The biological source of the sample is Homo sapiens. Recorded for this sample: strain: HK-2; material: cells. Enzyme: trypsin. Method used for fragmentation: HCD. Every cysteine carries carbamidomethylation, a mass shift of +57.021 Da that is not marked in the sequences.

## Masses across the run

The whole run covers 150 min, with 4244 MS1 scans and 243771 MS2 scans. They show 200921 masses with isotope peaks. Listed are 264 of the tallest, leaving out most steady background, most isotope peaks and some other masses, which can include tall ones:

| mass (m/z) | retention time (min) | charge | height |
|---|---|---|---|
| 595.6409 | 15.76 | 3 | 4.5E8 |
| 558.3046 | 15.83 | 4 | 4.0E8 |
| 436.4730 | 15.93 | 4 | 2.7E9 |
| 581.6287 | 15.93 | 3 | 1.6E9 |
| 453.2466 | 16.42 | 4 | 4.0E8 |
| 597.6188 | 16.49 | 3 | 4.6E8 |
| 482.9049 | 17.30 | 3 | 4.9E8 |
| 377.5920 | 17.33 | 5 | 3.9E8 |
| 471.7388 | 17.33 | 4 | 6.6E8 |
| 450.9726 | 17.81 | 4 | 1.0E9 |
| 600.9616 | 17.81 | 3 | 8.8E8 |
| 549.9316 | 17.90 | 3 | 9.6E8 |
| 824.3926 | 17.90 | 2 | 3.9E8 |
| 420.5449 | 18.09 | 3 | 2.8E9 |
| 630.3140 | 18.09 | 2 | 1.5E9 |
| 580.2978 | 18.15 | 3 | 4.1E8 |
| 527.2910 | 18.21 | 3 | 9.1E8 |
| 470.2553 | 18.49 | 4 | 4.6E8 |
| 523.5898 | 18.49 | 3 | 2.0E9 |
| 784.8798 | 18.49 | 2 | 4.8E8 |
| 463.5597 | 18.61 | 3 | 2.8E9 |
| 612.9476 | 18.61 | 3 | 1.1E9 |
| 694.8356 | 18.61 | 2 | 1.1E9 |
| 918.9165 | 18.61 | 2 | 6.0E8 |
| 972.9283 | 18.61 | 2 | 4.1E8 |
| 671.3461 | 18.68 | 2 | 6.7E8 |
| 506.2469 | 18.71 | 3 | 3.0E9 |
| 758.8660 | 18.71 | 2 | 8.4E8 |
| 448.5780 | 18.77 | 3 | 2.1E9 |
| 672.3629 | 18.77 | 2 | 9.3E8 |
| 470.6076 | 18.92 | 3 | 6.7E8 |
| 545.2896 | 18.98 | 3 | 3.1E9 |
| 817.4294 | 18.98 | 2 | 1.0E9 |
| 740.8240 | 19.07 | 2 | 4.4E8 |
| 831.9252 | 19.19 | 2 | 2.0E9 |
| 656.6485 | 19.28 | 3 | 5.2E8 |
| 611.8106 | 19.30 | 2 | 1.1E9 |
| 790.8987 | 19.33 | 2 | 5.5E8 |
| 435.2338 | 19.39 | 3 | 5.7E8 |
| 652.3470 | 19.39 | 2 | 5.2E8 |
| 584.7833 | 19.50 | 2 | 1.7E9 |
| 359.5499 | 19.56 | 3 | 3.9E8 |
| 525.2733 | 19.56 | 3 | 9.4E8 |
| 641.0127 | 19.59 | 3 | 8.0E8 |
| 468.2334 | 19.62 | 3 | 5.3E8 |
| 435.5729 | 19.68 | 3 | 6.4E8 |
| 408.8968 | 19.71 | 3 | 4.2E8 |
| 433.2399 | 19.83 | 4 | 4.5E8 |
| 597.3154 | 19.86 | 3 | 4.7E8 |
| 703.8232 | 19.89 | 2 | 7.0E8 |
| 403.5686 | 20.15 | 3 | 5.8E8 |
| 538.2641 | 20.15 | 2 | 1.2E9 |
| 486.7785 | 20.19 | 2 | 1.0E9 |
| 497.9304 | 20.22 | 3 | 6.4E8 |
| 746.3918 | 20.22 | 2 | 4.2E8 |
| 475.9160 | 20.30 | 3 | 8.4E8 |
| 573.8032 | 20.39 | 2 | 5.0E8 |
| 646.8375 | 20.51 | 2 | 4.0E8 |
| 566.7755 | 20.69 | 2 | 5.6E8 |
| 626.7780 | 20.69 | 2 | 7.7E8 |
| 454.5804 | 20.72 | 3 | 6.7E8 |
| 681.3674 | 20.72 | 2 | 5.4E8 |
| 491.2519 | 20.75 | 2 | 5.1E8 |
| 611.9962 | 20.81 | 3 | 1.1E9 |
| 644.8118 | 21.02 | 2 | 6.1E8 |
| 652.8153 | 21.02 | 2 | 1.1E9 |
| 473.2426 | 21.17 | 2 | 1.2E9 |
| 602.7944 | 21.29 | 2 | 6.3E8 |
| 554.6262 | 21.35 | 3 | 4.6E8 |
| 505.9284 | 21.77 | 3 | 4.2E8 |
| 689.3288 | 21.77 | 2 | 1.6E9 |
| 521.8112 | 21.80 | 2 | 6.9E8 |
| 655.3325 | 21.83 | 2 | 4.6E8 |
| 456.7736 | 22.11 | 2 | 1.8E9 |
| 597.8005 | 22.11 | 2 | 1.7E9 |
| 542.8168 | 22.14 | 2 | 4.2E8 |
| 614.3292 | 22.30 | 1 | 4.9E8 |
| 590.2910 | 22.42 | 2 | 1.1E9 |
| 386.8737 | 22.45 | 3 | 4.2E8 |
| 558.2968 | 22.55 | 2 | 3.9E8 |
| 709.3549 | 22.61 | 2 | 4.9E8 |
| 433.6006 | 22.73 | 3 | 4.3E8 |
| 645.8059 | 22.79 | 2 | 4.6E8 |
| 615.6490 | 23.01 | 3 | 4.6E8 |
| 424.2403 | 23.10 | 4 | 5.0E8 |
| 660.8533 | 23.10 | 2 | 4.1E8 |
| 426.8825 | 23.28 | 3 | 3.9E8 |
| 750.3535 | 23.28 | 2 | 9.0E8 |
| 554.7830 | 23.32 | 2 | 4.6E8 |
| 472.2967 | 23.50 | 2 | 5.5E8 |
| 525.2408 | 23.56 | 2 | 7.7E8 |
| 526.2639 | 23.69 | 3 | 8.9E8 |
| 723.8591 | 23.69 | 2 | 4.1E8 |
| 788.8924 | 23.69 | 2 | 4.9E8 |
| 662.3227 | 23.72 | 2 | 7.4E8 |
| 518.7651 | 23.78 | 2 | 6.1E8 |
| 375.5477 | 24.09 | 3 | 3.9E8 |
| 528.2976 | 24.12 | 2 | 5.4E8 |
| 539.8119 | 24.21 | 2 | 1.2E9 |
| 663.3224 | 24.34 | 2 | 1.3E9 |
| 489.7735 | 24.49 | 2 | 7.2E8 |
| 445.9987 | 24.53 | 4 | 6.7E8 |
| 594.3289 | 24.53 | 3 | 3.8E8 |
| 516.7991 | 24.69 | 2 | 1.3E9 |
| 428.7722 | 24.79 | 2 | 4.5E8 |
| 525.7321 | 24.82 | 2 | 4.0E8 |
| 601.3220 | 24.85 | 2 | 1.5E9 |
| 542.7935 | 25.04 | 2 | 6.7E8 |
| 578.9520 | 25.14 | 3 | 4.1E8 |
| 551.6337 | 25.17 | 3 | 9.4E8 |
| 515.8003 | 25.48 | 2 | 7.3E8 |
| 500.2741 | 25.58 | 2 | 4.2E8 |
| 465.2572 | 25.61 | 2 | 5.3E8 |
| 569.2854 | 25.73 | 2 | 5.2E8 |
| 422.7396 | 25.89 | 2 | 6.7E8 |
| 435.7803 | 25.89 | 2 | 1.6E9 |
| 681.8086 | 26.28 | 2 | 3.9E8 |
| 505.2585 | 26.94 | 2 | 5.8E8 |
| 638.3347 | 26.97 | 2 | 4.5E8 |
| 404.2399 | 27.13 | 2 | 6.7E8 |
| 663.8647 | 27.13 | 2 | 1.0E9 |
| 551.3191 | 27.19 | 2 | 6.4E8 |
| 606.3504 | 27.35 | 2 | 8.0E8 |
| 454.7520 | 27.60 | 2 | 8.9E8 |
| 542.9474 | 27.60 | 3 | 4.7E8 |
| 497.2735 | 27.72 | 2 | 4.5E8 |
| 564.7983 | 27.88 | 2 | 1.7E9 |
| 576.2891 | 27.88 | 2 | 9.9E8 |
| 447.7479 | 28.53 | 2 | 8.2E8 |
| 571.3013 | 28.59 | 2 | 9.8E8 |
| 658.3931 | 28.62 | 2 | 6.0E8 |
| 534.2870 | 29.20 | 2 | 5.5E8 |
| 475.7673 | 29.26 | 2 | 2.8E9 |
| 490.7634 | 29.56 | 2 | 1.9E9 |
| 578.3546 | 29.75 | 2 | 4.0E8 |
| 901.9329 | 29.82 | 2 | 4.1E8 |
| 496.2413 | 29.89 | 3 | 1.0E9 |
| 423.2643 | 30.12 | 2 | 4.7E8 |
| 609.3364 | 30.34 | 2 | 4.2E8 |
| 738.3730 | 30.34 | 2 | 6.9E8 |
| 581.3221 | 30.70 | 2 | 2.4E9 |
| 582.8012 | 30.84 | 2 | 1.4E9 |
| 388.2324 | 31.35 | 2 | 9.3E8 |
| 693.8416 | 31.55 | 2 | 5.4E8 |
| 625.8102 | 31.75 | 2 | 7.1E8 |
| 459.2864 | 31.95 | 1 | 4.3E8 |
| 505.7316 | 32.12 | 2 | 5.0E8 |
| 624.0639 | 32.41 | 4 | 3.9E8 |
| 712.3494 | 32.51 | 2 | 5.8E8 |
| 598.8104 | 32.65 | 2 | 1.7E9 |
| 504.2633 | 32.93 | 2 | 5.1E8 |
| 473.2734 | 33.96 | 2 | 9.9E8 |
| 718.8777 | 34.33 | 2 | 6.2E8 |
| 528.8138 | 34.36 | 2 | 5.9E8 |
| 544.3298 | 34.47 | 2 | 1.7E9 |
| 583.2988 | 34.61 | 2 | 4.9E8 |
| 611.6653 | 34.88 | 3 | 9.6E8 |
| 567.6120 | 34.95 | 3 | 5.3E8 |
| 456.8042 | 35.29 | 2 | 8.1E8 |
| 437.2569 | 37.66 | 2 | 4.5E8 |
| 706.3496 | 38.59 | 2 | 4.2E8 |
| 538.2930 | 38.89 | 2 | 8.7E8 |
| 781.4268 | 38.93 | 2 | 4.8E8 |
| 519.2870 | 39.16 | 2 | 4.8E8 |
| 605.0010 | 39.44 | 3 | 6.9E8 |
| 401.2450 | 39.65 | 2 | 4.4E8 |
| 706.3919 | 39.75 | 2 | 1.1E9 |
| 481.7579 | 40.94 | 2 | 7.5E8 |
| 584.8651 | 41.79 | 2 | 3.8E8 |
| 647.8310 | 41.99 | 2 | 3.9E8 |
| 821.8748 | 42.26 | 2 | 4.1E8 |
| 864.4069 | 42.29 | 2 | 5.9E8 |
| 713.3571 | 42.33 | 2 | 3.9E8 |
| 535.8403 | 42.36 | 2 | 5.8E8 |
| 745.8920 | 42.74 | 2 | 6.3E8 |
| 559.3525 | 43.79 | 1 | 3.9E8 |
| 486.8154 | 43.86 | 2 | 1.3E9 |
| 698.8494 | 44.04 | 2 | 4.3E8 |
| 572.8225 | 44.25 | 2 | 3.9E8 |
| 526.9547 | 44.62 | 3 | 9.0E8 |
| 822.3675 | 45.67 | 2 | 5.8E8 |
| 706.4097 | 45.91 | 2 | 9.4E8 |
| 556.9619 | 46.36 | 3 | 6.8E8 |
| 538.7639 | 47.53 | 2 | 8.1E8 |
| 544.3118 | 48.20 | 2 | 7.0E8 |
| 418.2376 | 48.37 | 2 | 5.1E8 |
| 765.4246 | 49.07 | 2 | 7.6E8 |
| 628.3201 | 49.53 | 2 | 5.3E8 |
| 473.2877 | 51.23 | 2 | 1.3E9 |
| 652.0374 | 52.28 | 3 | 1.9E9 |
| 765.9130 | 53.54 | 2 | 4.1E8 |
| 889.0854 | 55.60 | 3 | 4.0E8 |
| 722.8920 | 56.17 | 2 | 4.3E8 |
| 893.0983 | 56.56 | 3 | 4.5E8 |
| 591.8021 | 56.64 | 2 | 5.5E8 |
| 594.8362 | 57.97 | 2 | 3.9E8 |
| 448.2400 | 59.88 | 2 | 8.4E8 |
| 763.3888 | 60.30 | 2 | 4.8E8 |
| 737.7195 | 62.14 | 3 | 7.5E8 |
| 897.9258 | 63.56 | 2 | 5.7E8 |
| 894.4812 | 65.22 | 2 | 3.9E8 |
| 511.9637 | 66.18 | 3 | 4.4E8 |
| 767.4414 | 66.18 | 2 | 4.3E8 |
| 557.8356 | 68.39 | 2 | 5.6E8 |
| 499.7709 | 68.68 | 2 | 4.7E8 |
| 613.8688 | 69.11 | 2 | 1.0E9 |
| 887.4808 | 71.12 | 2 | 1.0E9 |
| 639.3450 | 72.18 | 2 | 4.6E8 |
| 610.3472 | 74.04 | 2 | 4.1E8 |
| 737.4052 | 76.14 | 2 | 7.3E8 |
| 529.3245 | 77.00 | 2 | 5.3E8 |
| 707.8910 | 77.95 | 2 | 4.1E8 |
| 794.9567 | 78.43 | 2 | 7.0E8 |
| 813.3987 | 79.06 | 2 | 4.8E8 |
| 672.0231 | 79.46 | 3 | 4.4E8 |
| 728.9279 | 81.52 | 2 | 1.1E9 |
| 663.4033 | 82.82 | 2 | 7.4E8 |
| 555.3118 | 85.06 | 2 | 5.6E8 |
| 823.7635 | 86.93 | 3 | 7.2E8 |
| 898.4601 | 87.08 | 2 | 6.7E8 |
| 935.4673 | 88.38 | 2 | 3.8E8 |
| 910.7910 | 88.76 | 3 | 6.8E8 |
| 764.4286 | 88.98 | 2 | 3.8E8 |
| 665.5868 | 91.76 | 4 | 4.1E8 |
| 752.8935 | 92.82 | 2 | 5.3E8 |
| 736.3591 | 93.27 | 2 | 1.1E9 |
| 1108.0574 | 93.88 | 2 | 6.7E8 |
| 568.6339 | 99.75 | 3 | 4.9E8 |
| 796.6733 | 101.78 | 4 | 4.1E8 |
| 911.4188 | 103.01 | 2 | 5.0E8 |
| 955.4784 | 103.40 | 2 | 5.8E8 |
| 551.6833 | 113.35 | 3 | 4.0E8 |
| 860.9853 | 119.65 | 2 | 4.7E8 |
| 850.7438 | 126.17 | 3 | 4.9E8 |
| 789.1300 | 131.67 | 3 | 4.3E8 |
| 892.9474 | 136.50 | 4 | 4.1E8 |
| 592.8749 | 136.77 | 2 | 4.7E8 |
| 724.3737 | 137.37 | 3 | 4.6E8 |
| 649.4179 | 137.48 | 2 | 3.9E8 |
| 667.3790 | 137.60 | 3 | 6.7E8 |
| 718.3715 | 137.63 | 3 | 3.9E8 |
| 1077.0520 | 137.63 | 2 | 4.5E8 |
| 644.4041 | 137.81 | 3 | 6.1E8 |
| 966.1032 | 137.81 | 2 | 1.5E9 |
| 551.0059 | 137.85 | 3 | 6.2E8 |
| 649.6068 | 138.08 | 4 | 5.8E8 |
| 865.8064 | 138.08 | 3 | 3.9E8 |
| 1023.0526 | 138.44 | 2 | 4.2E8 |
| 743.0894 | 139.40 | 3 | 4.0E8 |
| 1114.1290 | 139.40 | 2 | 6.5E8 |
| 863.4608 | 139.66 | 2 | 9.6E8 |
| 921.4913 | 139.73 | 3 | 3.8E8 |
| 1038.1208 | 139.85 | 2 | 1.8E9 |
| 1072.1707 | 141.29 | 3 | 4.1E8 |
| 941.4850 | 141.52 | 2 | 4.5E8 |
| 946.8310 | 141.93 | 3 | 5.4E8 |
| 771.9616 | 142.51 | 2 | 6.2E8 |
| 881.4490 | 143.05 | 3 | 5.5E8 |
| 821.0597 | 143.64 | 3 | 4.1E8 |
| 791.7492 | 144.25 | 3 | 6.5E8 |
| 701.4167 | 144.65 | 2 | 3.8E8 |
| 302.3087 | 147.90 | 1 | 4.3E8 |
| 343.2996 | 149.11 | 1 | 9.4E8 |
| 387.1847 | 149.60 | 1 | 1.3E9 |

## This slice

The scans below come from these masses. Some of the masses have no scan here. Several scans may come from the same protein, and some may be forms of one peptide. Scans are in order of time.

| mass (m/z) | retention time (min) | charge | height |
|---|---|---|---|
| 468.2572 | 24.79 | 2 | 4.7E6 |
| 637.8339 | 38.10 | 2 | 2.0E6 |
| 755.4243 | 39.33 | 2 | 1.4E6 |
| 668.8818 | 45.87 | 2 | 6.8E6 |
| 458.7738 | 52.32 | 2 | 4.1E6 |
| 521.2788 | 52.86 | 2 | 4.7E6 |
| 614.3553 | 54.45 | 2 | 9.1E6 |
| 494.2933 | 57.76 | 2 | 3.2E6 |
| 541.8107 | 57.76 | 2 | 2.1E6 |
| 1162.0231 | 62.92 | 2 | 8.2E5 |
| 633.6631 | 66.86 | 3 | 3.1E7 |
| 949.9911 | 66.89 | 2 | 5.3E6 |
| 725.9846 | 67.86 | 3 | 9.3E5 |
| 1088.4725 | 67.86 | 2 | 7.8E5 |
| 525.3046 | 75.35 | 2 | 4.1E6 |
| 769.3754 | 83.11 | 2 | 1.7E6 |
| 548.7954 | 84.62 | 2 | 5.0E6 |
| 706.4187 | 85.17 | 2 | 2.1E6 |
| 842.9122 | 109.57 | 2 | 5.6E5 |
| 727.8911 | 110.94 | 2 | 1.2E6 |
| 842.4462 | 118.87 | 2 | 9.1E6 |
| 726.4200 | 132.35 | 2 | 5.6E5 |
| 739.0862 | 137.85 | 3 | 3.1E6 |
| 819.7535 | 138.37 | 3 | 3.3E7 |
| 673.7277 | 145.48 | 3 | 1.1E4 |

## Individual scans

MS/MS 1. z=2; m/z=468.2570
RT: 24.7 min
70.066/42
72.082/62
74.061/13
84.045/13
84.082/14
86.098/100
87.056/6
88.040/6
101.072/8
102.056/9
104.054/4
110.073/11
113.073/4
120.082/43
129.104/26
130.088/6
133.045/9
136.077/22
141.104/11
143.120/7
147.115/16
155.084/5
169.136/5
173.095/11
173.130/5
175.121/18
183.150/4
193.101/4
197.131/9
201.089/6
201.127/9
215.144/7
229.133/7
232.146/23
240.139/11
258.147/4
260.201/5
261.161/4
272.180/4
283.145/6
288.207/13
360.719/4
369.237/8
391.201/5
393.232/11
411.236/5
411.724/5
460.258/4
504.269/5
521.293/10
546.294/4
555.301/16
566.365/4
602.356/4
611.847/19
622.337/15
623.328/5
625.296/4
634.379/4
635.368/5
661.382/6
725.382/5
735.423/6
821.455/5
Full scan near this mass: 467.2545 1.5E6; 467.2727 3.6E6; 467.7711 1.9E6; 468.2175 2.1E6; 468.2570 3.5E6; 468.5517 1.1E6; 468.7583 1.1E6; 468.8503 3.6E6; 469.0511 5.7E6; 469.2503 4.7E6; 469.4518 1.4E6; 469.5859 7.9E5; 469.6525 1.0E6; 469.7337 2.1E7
Candidate: EALTQAFR
Match probability: 0.75
Fragment annotation:
  86.098 imm. L/I
  120.082 imm. F
  175.121 y1
  622.337 y5
  74.061 imm. T
  84.045 imm. E-H2O
  393.232 y3
  173.095 a2
  521.293 y4
  102.056 a1
  101.072 imm. Q
  201.089 b2
  735.423 y6
  504.269 y4-NH3

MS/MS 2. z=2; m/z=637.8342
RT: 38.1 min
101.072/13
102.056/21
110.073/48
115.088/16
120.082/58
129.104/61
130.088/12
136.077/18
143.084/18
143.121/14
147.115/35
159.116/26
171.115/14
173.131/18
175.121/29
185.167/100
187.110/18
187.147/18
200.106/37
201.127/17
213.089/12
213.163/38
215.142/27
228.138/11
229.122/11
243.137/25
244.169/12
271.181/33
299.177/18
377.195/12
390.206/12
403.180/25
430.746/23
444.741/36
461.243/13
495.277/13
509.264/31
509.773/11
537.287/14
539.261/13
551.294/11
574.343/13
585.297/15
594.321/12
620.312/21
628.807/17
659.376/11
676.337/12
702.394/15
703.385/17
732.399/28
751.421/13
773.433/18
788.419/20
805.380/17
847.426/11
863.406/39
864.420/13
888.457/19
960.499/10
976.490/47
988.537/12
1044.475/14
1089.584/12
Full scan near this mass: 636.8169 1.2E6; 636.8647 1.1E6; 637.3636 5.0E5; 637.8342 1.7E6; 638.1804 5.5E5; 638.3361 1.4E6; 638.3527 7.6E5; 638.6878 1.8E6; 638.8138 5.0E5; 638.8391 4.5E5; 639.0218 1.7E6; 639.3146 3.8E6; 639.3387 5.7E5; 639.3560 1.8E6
Candidate: AAGVLCELAQDK
Match probability: 0.99
Fragment annotation:
  129.104 y1-H2O
  976.490 y8
  863.406 y7
  200.106 b3
  147.115 y1
  271.181 a4
  102.056 imm. E
  143.084 b2
  299.177 b4
  115.088 a2
  461.243 y4
  101.072 imm. Q
  390.206 y3
  130.088 y1-NH3

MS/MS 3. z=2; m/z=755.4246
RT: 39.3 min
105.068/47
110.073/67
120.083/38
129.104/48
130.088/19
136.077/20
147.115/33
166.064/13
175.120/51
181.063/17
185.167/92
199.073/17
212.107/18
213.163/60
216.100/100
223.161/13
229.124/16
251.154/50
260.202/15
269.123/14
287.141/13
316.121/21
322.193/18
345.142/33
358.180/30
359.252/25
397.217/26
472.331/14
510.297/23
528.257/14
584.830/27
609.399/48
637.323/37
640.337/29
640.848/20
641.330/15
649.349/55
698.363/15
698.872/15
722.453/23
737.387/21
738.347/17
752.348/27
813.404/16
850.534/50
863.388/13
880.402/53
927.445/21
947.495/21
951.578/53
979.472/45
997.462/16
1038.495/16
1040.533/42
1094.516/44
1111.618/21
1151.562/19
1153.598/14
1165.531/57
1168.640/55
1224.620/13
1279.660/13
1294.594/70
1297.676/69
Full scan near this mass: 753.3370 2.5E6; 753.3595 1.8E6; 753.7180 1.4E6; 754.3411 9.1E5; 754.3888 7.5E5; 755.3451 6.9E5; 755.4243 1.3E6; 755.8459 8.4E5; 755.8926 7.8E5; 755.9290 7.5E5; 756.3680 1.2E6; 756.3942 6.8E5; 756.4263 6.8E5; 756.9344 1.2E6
Candidate: IVEGCTGALHILAR
Match probability: 0.99
Fragment annotation:
  185.167 a2
  1297.676 y12
  110.073 imm. H
  213.163 b2
  1168.640 y11
  649.349 y12²⁺
  951.578 y9
  175.120 y1
  850.534 y8
  609.399 y5
  640.337 y12-H2O²⁺
  584.830 y11²⁺
  722.453 y6
  1111.618 y10
  1038.495 b10
  698.872 y13²⁺
  472.331 y4
  1279.660 y12-H2O

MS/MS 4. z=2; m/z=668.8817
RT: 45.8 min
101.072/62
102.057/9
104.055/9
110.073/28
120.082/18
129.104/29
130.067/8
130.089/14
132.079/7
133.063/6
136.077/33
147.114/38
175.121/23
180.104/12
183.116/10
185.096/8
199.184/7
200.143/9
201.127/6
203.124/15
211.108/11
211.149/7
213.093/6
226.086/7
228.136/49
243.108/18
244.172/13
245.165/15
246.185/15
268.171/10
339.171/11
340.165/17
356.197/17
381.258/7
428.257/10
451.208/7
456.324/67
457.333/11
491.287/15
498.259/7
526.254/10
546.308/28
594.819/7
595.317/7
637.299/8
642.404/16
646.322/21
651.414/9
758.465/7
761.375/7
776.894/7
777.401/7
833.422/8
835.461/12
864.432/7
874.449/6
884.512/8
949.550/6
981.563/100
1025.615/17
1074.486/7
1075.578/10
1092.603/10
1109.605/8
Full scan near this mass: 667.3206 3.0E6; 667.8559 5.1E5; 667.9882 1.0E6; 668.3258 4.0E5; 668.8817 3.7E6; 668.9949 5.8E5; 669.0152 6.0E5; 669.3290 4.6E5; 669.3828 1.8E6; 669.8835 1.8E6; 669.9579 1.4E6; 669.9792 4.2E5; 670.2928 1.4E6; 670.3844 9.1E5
Candidate: LNQPNQWPLVK
Match probability: 0.99
Fragment annotation:
  981.563 y8
  456.324 y4
  101.072 imm. Q
  228.136 b2
  147.114 y1
  129.104 y1-H2O
  356.197 b3
  340.165 internal NQP
  642.404 y5
  491.287 y8²⁺
  246.185 y2
  130.089 y1-NH3
  339.171 b3-NH3
  211.108 b2-NH3
  1092.603 y9-NH3
  200.143 a2
  884.512 y7

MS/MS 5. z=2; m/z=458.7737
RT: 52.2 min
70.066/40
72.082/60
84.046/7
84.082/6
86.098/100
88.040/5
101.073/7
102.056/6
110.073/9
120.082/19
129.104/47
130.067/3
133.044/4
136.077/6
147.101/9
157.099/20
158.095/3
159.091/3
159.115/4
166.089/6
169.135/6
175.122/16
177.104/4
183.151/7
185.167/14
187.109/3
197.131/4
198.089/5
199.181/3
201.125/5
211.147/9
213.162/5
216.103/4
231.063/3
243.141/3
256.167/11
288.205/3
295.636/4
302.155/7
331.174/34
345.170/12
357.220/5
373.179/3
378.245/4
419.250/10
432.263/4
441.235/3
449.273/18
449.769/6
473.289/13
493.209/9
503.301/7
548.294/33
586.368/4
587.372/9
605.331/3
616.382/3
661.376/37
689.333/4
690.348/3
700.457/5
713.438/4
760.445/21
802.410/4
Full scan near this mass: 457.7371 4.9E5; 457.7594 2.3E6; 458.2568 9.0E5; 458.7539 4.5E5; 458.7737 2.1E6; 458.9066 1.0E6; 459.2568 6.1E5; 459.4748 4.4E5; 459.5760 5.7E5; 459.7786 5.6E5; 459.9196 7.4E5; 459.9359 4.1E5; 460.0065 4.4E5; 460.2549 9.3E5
Candidate: GVVLEMIR
Match probability: 0.99
Fragment annotation:
  86.098 imm. L/I
  72.082 imm. V
  129.104 a2
  661.376 y5
  548.294 y4
  760.445 y6
  157.099 b2
  175.122 y1
  185.167 internal VL-CO
  256.167 b3
  419.250 y3
  84.046 imm. E-H2O
  449.769 prec-H2O²⁺
  102.056 imm. E
  213.162 internal VL
  288.205 y2
  158.095 y1-NH3

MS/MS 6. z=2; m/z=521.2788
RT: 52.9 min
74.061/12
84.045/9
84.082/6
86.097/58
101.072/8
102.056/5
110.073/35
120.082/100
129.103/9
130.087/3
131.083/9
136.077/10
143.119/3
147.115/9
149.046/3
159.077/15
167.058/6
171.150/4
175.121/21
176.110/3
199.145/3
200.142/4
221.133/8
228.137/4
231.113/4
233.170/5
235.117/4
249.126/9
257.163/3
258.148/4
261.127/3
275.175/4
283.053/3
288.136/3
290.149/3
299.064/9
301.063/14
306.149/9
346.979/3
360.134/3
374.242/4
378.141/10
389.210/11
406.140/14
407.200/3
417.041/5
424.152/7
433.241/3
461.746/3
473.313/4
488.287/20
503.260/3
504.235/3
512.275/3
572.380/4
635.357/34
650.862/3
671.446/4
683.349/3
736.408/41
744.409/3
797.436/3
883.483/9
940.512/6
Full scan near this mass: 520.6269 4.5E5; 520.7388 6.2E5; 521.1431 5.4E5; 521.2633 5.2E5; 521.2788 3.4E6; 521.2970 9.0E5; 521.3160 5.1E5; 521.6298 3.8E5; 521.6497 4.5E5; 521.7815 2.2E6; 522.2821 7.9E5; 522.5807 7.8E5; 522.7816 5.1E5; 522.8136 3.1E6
Candidate: TGFTFVVDR
Match probability: 0.99
Fragment annotation:
  120.082 imm. F
  736.408 y6
  635.357 y5
  175.121 y1
  488.287 y4
  159.077 b2
  74.061 a1
  389.210 y3
  249.126 internal FT
  131.083 a2
  883.483 y7
  306.149 b3
  221.133 internal FT-CO
  940.512 y8
  171.150 internal VV-CO
  231.113 internal FT-H2O
  290.149 y2
  407.200 b4
  199.145 internal VV
  461.746 y8-H2O²⁺
  288.136 b3-H2O
  512.275 prec-H2O²⁺
  433.241 y7-H2O²⁺

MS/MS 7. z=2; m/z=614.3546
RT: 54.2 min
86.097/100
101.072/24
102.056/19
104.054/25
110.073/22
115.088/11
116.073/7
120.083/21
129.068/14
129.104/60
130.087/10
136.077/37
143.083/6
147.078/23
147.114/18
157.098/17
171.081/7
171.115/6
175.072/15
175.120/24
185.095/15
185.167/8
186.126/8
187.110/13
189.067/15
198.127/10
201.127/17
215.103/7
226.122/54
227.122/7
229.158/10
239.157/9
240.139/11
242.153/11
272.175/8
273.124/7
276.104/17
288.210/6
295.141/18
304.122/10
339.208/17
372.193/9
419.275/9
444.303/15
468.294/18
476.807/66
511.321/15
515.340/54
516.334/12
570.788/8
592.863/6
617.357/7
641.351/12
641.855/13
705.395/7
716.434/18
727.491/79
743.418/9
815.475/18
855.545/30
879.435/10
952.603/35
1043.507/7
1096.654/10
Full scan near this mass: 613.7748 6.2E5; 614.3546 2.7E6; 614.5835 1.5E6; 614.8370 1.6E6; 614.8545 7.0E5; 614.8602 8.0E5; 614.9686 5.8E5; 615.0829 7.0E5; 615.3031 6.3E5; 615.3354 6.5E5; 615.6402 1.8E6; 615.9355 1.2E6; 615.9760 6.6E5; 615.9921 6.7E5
Candidate: MGSPQLVAAVVR
Match probability: 0.99
Fragment annotation:
  86.097 imm. L/I
  727.491 y7
  476.807 y9²⁺
  226.122 internal PQ
  515.340 y5
  952.603 y9
  855.545 y8
  104.054 imm. M
  101.072 imm. Q
  175.120 y1
  468.294 y9-NH3²⁺
  339.208 internal PQL
  276.104 b3
  157.098 internal SP-CO
  185.095 internal SP
  189.067 b2
  511.321 y10-H2O²⁺
  444.303 y4
  242.153 internal QL
  115.088 internal AA-CO
  1096.654 y11
  198.127 internal PQ-CO
  171.115 internal VA
  143.083 internal AA

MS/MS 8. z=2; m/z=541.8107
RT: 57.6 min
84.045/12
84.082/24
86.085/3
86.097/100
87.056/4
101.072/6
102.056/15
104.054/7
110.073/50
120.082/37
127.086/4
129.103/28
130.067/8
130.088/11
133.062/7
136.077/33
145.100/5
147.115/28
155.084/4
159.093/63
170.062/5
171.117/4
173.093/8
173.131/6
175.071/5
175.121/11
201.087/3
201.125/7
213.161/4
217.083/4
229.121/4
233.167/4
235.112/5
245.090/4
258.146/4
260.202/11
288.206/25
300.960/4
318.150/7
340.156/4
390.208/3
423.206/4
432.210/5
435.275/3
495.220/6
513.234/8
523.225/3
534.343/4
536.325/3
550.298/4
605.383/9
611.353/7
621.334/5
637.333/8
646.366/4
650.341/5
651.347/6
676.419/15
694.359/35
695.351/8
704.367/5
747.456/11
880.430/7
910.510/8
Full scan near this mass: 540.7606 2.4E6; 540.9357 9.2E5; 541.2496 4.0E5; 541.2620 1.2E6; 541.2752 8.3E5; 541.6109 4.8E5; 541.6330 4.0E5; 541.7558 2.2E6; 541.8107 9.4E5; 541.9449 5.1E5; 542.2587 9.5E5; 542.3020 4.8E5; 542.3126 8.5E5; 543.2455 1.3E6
Candidate: ATYAAAVLFR
Match probability: 0.95
Fragment annotation:
  86.097 imm. L/I
  120.082 imm. F
  136.077 imm. Y
  676.419 y6
  747.456 y7
  175.121 y1
  605.383 y5
  910.510 y8
  173.093 b2
  318.150 b3-H2O
  145.100 a2
  155.084 b2-H2O
  534.343 y4
  435.275 y3

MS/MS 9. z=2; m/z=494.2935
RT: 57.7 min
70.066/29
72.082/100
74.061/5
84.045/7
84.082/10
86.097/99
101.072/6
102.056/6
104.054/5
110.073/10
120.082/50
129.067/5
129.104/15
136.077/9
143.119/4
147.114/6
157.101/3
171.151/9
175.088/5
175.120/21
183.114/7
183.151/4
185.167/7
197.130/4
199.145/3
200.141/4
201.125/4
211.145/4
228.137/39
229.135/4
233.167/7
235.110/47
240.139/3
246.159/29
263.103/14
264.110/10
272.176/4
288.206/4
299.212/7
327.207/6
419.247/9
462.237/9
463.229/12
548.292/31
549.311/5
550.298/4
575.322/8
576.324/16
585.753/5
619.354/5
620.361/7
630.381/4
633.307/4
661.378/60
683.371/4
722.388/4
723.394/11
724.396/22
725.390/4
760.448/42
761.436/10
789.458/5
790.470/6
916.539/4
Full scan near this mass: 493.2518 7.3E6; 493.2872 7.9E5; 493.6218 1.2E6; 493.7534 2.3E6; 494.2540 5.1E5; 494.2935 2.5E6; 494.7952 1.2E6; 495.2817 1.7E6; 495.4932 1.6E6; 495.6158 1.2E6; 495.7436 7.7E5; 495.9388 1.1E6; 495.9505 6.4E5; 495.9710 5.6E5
Relative to scan 5, the neutral mass is about 71.04 Da heavier. Recurring here: that scan's y1, y2, y3, y4, y5 and y6. Shifted by that mass: scan 5's b2 to 228.137 (b3 here), b3 to 327.207 (b4 here).
Candidate: AGVVLEMIR
Match probability: 0.99
Fragment annotation:
  72.082 imm. V
  86.097 imm. L/I
  661.378 y5
  760.448 y6
  228.137 b3
  548.292 y4
  175.120 y1
  171.151 internal VV-CO
  419.247 y3
  84.045 imm. E-H2O
  299.212 a4
  327.207 b4
  101.072 a2
  102.056 imm. E
  104.054 imm. M
  129.067 b2
  200.141 a3
  916.539 y8
  288.206 y2
  199.145 internal VV

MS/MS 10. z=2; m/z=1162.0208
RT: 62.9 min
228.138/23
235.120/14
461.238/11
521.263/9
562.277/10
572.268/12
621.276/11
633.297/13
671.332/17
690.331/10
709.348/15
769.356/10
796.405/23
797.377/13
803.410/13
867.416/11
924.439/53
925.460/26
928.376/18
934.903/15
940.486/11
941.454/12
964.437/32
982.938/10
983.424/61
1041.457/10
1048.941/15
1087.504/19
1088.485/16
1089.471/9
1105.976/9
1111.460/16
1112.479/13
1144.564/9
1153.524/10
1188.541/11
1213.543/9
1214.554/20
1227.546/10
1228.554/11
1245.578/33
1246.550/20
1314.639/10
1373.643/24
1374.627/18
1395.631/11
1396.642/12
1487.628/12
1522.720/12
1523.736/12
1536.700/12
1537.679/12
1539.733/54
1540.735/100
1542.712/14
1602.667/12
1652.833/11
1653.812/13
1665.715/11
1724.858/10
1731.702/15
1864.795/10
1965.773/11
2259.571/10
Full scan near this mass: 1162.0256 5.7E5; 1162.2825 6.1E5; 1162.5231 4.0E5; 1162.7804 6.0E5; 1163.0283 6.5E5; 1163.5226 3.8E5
Candidate: INMPHEDCITALCFCNAEK
Match probability: 0.90
Fragment annotation:
  228.138 b2
  928.376 y7
  1112.479 y9
  1537.679 b13-H2O
  1396.642 b12+i
  621.276 y5
  461.238 y4
  1395.631 b12
  982.938 y16²⁺
  1041.457 y8
  1213.543 y10

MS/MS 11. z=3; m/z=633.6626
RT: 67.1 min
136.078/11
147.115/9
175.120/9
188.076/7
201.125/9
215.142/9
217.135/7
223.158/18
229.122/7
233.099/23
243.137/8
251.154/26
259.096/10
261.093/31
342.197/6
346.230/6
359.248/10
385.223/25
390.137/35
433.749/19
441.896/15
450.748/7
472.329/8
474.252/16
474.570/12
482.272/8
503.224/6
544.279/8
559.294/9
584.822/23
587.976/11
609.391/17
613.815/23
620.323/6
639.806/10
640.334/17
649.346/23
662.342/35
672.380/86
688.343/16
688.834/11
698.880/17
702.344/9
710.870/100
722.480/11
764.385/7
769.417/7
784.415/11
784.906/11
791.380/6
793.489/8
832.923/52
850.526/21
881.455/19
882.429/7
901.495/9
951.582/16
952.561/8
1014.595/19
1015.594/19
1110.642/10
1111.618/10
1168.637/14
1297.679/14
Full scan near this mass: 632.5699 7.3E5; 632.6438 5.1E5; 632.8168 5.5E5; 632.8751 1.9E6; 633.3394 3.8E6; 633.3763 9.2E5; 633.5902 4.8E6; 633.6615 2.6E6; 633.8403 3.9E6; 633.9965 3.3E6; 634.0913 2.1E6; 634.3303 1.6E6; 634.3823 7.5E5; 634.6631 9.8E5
Compared with scan 3, this peptide measures about 389.13 Da heavier. The peaks in common include that scan's y8, y9, y10, y11, y11²⁺, y12, y12²⁺ and y13²⁺.
Candidate: MEEIVEGCTGALHILAR
Match probability: 0.99
Fragment annotation:
  390.137 b3
  261.093 b2
  649.346 y12²⁺
  233.099 a2
  584.822 y11²⁺
  850.526 y8
  609.391 y5
  698.880 y13²⁺
  640.334 y12-H2O²⁺
  951.582 y9
  1168.637 y11
  1297.679 y12
  722.480 y6
  1111.618 y10
  359.248 y3
  175.120 y1
  472.329 y4
  503.224 b4

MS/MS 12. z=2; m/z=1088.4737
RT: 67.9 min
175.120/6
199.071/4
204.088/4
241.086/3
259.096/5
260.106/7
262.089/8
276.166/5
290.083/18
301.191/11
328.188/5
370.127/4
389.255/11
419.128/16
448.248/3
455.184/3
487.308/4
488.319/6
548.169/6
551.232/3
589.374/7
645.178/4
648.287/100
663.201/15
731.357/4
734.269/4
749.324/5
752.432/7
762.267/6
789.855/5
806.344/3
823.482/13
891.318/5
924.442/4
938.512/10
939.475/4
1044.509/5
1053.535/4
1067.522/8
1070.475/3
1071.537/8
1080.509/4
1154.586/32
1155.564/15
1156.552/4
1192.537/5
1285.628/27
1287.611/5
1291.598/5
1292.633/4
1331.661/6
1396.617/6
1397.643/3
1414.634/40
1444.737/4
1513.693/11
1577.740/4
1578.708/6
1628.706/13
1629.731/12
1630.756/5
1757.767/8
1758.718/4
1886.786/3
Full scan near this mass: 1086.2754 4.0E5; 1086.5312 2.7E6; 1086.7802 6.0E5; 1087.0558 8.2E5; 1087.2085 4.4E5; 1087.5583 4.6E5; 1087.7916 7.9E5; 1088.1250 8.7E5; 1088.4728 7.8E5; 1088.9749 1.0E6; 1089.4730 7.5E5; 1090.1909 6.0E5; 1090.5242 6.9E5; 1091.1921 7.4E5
Candidate: CEEEDVEMSEDAYTVLTR
Match probability: 0.99
Fragment annotation:
  1414.634 y12
  1154.586 y10
  1285.628 y11
  290.083 b2
  419.128 b3
  663.201 b5
  823.482 y7
  389.255 y3
  1513.693 y13
  938.512 y8
  1067.522 y9
  1757.767 y15
  262.089 a2
  589.374 y5
  752.432 y6
  548.169 b4
  762.267 b6
  488.319 y4
  175.120 y1
  1396.617 y12-H2O
  276.166 y2
  259.096 internal EE
  891.318 b7
  645.178 b5-H2O
  734.269 a6
  241.086 internal EE-H2O
  1397.643 y12-NH3

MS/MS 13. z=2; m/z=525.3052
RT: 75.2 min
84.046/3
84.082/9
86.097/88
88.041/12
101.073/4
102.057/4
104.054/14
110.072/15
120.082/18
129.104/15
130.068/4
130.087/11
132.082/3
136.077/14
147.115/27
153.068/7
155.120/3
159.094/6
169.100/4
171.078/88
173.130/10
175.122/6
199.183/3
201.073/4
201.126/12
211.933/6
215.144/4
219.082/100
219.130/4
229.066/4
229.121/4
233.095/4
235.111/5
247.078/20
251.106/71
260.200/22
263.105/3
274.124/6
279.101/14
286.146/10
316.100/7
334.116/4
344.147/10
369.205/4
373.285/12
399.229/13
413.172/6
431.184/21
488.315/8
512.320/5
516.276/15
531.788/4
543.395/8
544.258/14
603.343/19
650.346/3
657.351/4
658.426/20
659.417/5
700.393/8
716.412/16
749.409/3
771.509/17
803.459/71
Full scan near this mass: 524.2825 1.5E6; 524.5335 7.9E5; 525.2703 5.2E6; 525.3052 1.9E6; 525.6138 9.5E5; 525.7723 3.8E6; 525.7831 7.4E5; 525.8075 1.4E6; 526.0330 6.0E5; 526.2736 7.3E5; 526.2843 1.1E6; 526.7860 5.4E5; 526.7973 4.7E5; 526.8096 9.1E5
Candidate: DYIDGILIK
Match probability: 0.99
Fragment annotation:
  86.097 imm. L/I
  251.106 a2
  147.115 y1
  260.200 y2
  658.426 y6
  771.509 y7
  129.104 y1-H2O
  279.101 b2
  136.077 imm. Y
  399.229 internal IDGI
  373.285 y3
  88.041 a1
  130.087 y1-NH3
  286.146 internal IDG
  84.082 imm. K-NH3
  543.395 y5

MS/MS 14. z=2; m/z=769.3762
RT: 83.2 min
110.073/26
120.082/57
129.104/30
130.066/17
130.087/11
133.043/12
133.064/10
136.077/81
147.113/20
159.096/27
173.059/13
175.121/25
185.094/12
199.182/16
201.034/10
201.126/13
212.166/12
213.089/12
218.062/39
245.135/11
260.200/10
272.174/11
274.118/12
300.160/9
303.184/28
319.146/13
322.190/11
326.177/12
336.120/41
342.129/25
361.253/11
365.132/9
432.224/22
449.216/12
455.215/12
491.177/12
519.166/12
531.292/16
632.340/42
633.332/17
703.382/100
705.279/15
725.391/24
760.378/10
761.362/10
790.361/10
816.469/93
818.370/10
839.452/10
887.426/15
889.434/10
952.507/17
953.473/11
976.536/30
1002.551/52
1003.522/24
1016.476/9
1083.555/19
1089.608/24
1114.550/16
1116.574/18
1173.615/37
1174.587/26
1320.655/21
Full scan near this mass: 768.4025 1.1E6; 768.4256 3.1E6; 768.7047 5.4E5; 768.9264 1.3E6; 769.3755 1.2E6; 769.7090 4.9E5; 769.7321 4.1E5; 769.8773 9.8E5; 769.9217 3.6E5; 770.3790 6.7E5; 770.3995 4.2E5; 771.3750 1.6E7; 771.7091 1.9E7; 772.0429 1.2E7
Candidate: GCFGNWLATVEQR
Match probability: 0.99
Fragment annotation:
  703.382 y6
  816.469 y7
  120.082 imm. F
  1002.551 y8
  632.340 y5
  218.062 b2
  1173.615 y10
  303.184 y2
  159.096 imm. W
  175.121 y1
  432.224 y3
  1116.574 y9
  531.292 y4
  319.146 internal FGN
  133.043 imm. C(cam)
  519.166 b5-NH3
  760.378 prec-H2O²⁺
  365.132 b3

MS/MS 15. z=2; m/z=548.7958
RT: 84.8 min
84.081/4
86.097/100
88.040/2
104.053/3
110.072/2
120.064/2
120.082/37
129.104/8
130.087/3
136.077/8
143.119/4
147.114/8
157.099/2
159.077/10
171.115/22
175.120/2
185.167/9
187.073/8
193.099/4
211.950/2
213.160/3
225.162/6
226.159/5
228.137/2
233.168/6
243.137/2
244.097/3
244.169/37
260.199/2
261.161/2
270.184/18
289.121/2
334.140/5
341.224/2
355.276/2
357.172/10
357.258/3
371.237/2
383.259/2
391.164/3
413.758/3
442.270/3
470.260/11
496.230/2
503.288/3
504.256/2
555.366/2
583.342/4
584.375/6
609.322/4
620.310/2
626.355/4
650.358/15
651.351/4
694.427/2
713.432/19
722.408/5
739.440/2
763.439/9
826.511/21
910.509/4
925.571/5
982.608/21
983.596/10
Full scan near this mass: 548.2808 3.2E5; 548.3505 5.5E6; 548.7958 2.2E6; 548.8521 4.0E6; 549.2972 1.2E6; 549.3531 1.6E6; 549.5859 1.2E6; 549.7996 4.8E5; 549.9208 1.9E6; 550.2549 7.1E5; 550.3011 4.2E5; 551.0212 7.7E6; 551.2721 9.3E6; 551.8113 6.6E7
Candidate: DAFLFNELK
Match probability: 0.90
Fragment annotation:
  86.097 imm. L/I
  120.082 imm. F
  650.358 y5
  159.077 a2
  763.439 y6
  129.104 y1-H2O
  147.114 y1
  187.073 b2
  334.140 b3
  910.509 y7
  84.081 imm. K-NH3
  391.164 internal FNE
  503.288 y4
  130.087 y1-NH3
  260.199 y2
  88.040 a1
  371.237 y3-H2O

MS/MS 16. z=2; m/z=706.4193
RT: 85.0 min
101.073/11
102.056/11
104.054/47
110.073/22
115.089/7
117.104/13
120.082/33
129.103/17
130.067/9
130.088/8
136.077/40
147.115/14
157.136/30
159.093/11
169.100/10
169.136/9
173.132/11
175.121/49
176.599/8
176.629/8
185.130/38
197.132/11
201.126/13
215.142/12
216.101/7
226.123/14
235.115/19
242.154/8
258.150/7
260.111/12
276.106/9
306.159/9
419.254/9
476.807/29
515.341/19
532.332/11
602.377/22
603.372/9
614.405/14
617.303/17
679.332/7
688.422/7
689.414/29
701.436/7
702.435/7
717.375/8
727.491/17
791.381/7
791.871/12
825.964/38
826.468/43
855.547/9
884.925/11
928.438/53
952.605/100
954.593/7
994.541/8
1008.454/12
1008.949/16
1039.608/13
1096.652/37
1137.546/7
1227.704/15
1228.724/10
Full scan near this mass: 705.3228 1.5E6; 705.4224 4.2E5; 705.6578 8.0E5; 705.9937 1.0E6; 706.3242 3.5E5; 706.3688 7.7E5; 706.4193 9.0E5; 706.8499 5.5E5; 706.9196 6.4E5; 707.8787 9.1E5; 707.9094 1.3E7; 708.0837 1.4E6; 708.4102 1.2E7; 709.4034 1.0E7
Compared with scan 7, this peptide measures about 184.13 Da heavier. The peaks in common include scan 7's y1, y5, y7, y8, y9, y9²⁺ and y11.
Candidate: ALMGSPQLVAAVVR
Match probability: 0.99
Fragment annotation:
  952.605 y9
  175.121 y1
  104.054 imm. M
  185.130 b2
  1096.652 y11
  157.136 a2
  476.807 y9²⁺
  515.341 y5
  727.491 y7
  1227.704 y12
  614.405 y6
  101.073 imm. Q
  855.547 y8
  276.106 internal MGS
  242.154 internal VAA

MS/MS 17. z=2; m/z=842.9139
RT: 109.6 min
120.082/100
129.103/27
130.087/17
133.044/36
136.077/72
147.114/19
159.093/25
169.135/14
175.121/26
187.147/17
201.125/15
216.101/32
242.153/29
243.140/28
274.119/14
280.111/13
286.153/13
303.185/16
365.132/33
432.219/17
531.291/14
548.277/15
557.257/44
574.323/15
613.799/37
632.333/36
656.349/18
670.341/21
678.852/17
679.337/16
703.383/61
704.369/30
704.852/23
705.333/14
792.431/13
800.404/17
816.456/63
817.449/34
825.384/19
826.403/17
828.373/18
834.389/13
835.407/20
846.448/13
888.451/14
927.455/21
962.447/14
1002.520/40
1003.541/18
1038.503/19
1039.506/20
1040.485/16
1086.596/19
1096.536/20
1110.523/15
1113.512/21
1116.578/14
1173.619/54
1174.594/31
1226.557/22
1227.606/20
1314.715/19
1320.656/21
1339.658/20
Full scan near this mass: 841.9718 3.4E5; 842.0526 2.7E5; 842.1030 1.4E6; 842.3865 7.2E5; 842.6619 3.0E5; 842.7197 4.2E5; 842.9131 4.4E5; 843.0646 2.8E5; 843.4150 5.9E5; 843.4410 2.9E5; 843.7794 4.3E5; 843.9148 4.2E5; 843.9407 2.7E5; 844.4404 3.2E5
Against scan 14, the neutral mass is about 147.08 Da heavier. Recurring here: scan 14's y1, y3, y4, y5, y6, y7, y9 and y10. Shifted by that mass: that scan's b2 to 365.132 (b3 here).
Candidate: FGCFGNWLATVEQR
Match probability: 0.99
Fragment annotation:
  120.082 imm. F
  816.456 y7
  703.383 y6
  1173.619 y10
  1002.520 y8
  632.333 y5
  133.044 imm. C(cam)
  365.132 b3
  175.121 y1
  159.093 imm. W
  1320.656 y11
  432.219 y3
  1116.578 y9
  531.291 y4
  286.153 y2-NH3
  834.389 prec-NH3²⁺

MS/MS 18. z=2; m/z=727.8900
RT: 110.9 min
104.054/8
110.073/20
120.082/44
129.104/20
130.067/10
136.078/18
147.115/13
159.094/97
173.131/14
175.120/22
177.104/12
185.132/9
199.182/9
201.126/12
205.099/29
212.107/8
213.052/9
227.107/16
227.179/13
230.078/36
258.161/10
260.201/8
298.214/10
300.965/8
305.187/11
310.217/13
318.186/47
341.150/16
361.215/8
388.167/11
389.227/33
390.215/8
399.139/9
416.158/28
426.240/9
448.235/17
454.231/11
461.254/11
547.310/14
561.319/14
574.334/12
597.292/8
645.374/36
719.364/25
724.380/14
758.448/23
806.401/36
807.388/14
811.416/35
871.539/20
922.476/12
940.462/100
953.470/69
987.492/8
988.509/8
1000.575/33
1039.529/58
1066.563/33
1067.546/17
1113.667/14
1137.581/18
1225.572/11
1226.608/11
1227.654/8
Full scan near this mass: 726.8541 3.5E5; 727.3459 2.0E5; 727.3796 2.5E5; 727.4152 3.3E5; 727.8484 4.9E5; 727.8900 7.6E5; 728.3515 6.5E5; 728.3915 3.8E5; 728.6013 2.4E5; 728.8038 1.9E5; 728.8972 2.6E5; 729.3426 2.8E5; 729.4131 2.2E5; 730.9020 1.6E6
Candidate: GFLALFSGDTGEIK
Match probability: 0.99
Fragment annotation:
  953.470 y9
  318.186 b3
  120.082 imm. F
  806.401 y8
  389.227 b4
  1066.563 y10
  205.099 b2
  719.364 y7
  129.104 y1-H2O
  1137.581 y11
  547.310 y5
  147.115 y1
  177.104 a2
  298.214 internal LAL
  260.201 y2

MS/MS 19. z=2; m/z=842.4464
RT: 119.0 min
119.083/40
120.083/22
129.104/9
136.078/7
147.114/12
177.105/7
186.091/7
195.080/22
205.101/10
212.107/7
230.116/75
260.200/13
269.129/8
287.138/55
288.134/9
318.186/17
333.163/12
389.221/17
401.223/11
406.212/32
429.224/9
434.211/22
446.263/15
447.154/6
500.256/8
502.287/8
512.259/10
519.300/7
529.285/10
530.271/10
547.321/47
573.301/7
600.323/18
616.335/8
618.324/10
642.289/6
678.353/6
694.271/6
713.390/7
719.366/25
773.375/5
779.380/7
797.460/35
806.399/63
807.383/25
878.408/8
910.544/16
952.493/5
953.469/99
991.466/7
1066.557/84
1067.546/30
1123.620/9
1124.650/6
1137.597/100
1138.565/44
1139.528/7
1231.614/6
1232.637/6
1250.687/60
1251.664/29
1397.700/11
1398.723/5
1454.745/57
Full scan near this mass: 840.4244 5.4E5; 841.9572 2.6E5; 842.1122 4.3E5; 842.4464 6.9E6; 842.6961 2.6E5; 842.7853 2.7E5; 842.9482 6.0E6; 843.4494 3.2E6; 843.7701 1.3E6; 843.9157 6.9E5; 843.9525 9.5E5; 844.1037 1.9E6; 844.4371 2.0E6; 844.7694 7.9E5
Compared with scan 18, the neutral mass is about 229.11 Da heavier. Shared peaks include scan 18's y1, y2, y5, y7, y8, y9, y10 and y11. Shifted by that mass: scan 18's b2 to 434.211 (b4 here), b4 to 618.324 (b6 here).
Candidate: TQGFLALFSGDTGEIK
Match probability: 0.99
Fragment annotation:
  1137.597 y11
  953.469 y9
  1066.557 y10
  230.116 b2
  806.399 y8
  1250.687 y12
  1454.745 y14
  287.138 b3
  547.321 y5
  406.212 a4
  719.366 y7
  120.083 imm. F
  434.211 b4
  600.323 b6-H2O
  318.186 internal GFL
  389.221 internal GFLA
  446.263 y4
  260.200 y2
  147.114 y1
  333.163 internal QGF
  530.271 b5-NH3
  205.101 internal GF
  529.285 b5-H2O
  618.324 b6
  129.104 y1-H2O
  269.129 b3-H2O
  186.091 internal QG
  212.107 b2-H2O
  177.105 internal GF-CO

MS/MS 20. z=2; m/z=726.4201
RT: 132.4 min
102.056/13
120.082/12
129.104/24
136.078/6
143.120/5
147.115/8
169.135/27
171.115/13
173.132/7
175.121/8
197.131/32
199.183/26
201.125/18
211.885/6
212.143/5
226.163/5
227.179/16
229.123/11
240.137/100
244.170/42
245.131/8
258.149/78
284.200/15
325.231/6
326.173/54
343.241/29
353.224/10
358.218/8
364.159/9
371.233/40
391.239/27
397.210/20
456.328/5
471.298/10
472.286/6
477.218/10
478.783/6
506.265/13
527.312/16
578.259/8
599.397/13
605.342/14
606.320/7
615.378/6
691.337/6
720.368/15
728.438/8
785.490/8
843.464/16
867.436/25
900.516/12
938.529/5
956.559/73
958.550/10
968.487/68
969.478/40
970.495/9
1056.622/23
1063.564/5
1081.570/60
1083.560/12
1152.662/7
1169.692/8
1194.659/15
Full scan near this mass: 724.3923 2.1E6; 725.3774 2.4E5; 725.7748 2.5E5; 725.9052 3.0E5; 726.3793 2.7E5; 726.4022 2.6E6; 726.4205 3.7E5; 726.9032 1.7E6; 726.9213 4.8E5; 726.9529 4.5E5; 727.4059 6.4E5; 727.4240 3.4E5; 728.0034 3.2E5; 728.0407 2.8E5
Candidate: AVSLTHLDLRGNR
Match probability: 0.98
Fragment annotation:
  240.137 b3-H2O
  258.149 b3
  371.233 b4
  343.241 a4
  171.115 b2
  353.224 b4-H2O
  175.121 y1
  472.286 b5
  615.378 y5
  143.120 a2
Probable co-eluting peptide: GSLIITFDVDFPK, 2+, precursor 726.40. Ions: y1 147.115, y2 244.170, y3 391.239, y4 506.265, y6 720.368, y7 867.436, y8 968.487, y9 1081.570, y10 1194.659

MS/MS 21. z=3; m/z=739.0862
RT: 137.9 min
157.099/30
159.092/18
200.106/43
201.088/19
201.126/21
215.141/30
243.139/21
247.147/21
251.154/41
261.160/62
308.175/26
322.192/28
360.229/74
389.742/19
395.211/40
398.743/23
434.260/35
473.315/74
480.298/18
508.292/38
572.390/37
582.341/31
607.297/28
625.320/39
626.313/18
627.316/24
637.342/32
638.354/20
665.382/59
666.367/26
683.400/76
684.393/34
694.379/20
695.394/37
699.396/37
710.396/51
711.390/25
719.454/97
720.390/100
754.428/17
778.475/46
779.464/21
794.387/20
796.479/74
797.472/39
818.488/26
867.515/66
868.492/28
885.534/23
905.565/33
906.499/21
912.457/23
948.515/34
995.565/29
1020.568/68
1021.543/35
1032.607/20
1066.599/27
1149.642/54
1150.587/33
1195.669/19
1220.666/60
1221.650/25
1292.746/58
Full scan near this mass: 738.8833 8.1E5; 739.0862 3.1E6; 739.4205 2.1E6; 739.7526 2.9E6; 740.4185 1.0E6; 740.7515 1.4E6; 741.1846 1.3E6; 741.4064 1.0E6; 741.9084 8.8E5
Candidate: LHALFTLAQAEDSVFVIVNK
Match probability: 0.99
Fragment annotation:
  719.454 y6
  683.400 b6
  360.229 y3
  473.315 y4
  796.479 b7
  1020.568 y9
  867.515 b8
  261.160 y2
  1220.666 y11
  665.382 b6-H2O
  1149.642 y10
  710.396 y13²⁺
  778.475 b7-H2O
  200.106 internal AQ
  251.154 b2
  572.390 y5
  434.260 b8²⁺
  905.565 y8
  582.341 b5
  215.141 internal TL
  995.565 b9
  322.192 b3
  1066.599 b10
  398.743 b7²⁺
  247.147 internal VF
  201.088 internal AE
  389.742 b7-H2O²⁺
  1195.669 b11

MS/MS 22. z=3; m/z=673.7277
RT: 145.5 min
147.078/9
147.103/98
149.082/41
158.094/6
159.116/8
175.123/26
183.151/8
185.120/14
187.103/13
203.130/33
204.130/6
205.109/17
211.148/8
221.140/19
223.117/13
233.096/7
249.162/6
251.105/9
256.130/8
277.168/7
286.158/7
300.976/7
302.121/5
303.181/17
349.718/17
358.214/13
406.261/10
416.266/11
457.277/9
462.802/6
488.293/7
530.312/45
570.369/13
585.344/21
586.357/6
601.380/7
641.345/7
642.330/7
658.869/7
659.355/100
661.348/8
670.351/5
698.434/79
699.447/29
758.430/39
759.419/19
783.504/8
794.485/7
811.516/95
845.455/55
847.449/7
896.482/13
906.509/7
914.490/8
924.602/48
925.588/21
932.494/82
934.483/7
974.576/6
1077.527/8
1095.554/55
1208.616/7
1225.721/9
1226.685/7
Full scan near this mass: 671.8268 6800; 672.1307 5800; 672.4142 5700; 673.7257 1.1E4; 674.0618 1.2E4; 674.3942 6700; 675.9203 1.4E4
Candidate: IPLFVQLLYSSVENIQR
Match probability: 0.90
Fragment annotation:
  659.355 y5
  811.516 b7
  932.494 y8
  698.434 b6
  845.455 y7
  1095.554 y9
  924.602 b8
  530.312 y4
  758.430 y6
  175.123 y1
  585.344 internal PLFVQ
  303.181 y2
  896.482 y15-NH3²⁺
  570.369 b5
  358.214 internal PLF
  416.266 y3
  251.105 internal YS
  211.148 b2
  183.151 a2
  914.490 y8-H2O
  1077.527 y9-H2O
  233.096 internal YS-H2O
  488.293 internal LFVQ
  641.345 y5-H2O
  286.158 y2-NH3
  794.485 b7-NH3
  642.330 y5-NH3
  158.094 y1-NH3

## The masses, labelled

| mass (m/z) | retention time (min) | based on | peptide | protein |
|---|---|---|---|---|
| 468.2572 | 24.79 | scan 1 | EALTQAFR (uncertain) | RUVBL2, if the peptide is right |
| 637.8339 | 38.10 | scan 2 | AAGVLCELAQDK | JUP (or a close relative) |
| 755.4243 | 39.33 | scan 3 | IVEGCTGALHILAR | JUP (or a close relative) |
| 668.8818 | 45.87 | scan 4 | LNQPNQWPLVK | JUP |
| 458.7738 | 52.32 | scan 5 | GVVLEMIR | RUVBL2 |
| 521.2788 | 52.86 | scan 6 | TGFTFVVDR | LCLAT1 |
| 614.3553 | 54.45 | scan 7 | MGSPQLVAAVVR | JUP |
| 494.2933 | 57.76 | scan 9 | AGVVLEMIR | RUVBL2 |
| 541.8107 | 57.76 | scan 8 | ATYAAAVLFR | JUP (or a close relative) |
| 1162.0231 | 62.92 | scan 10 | INMPHEDCITALCFCNAEK | WDR75 |
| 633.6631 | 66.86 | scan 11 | MEEIVEGCTGALHILAR | JUP (or a close relative) |
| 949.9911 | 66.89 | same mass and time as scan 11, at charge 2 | MEEIVEGCTGALHILAR | JUP (or a close relative) |
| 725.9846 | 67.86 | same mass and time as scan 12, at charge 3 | CEEEDVEMSEDAYTVLTR | RUVBL2 |
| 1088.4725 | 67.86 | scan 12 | CEEEDVEMSEDAYTVLTR | RUVBL2 |
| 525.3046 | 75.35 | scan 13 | DYIDGILIK | WDR75 |
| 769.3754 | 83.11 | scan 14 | GCFGNWLATVEQR | WDR75 |
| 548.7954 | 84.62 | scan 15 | DAFLFNELK | RUVBL2 |
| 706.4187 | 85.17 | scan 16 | ALMGSPQLVAAVVR | JUP |
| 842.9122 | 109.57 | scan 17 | FGCFGNWLATVEQR | WDR75 |
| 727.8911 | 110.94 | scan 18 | GFLALFSGDTGEIK | RUVBL2 |
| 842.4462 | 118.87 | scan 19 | TQGFLALFSGDTGEIK | RUVBL2 |
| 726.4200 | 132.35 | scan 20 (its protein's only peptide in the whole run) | AVSLTHLDLRGNR | SLITRK3 (rests on one peptide) |
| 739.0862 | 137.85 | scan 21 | LHALFTLAQAEDSVFVIVNK | WDR75 |
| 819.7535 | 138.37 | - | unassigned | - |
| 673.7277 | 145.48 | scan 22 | IPLFVQLLYSSVENIQR | JUP |

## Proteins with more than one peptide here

- Scans 2, 3, 4, 7, 8, 11, 16 and 22: 8 peptides of Junction plakoglobin (JUP, P14923). These scans cover residues 178-191, 489-499, 556-572, 586-602, 604-615 and 642-651 of its 745 residues. 4 of the peptides could also come from a close relative.
- Scans 5, 9, 12, 15, 18 and 19: 6 peptides of RuvB-like 2 (RUVBL2, Q9Y230). These scans cover residues 56-64, 254-269, 375-392 and 448-456 of its 463 residues. Scan 1 may belong here too.
- Scans 10, 13, 14, 17 and 21: 5 peptides of WD repeat-containing protein 75 (WDR75, Q8IWA0). These scans cover residues 86-94, 102-121, 395-408 and 437-455 of its 830 residues.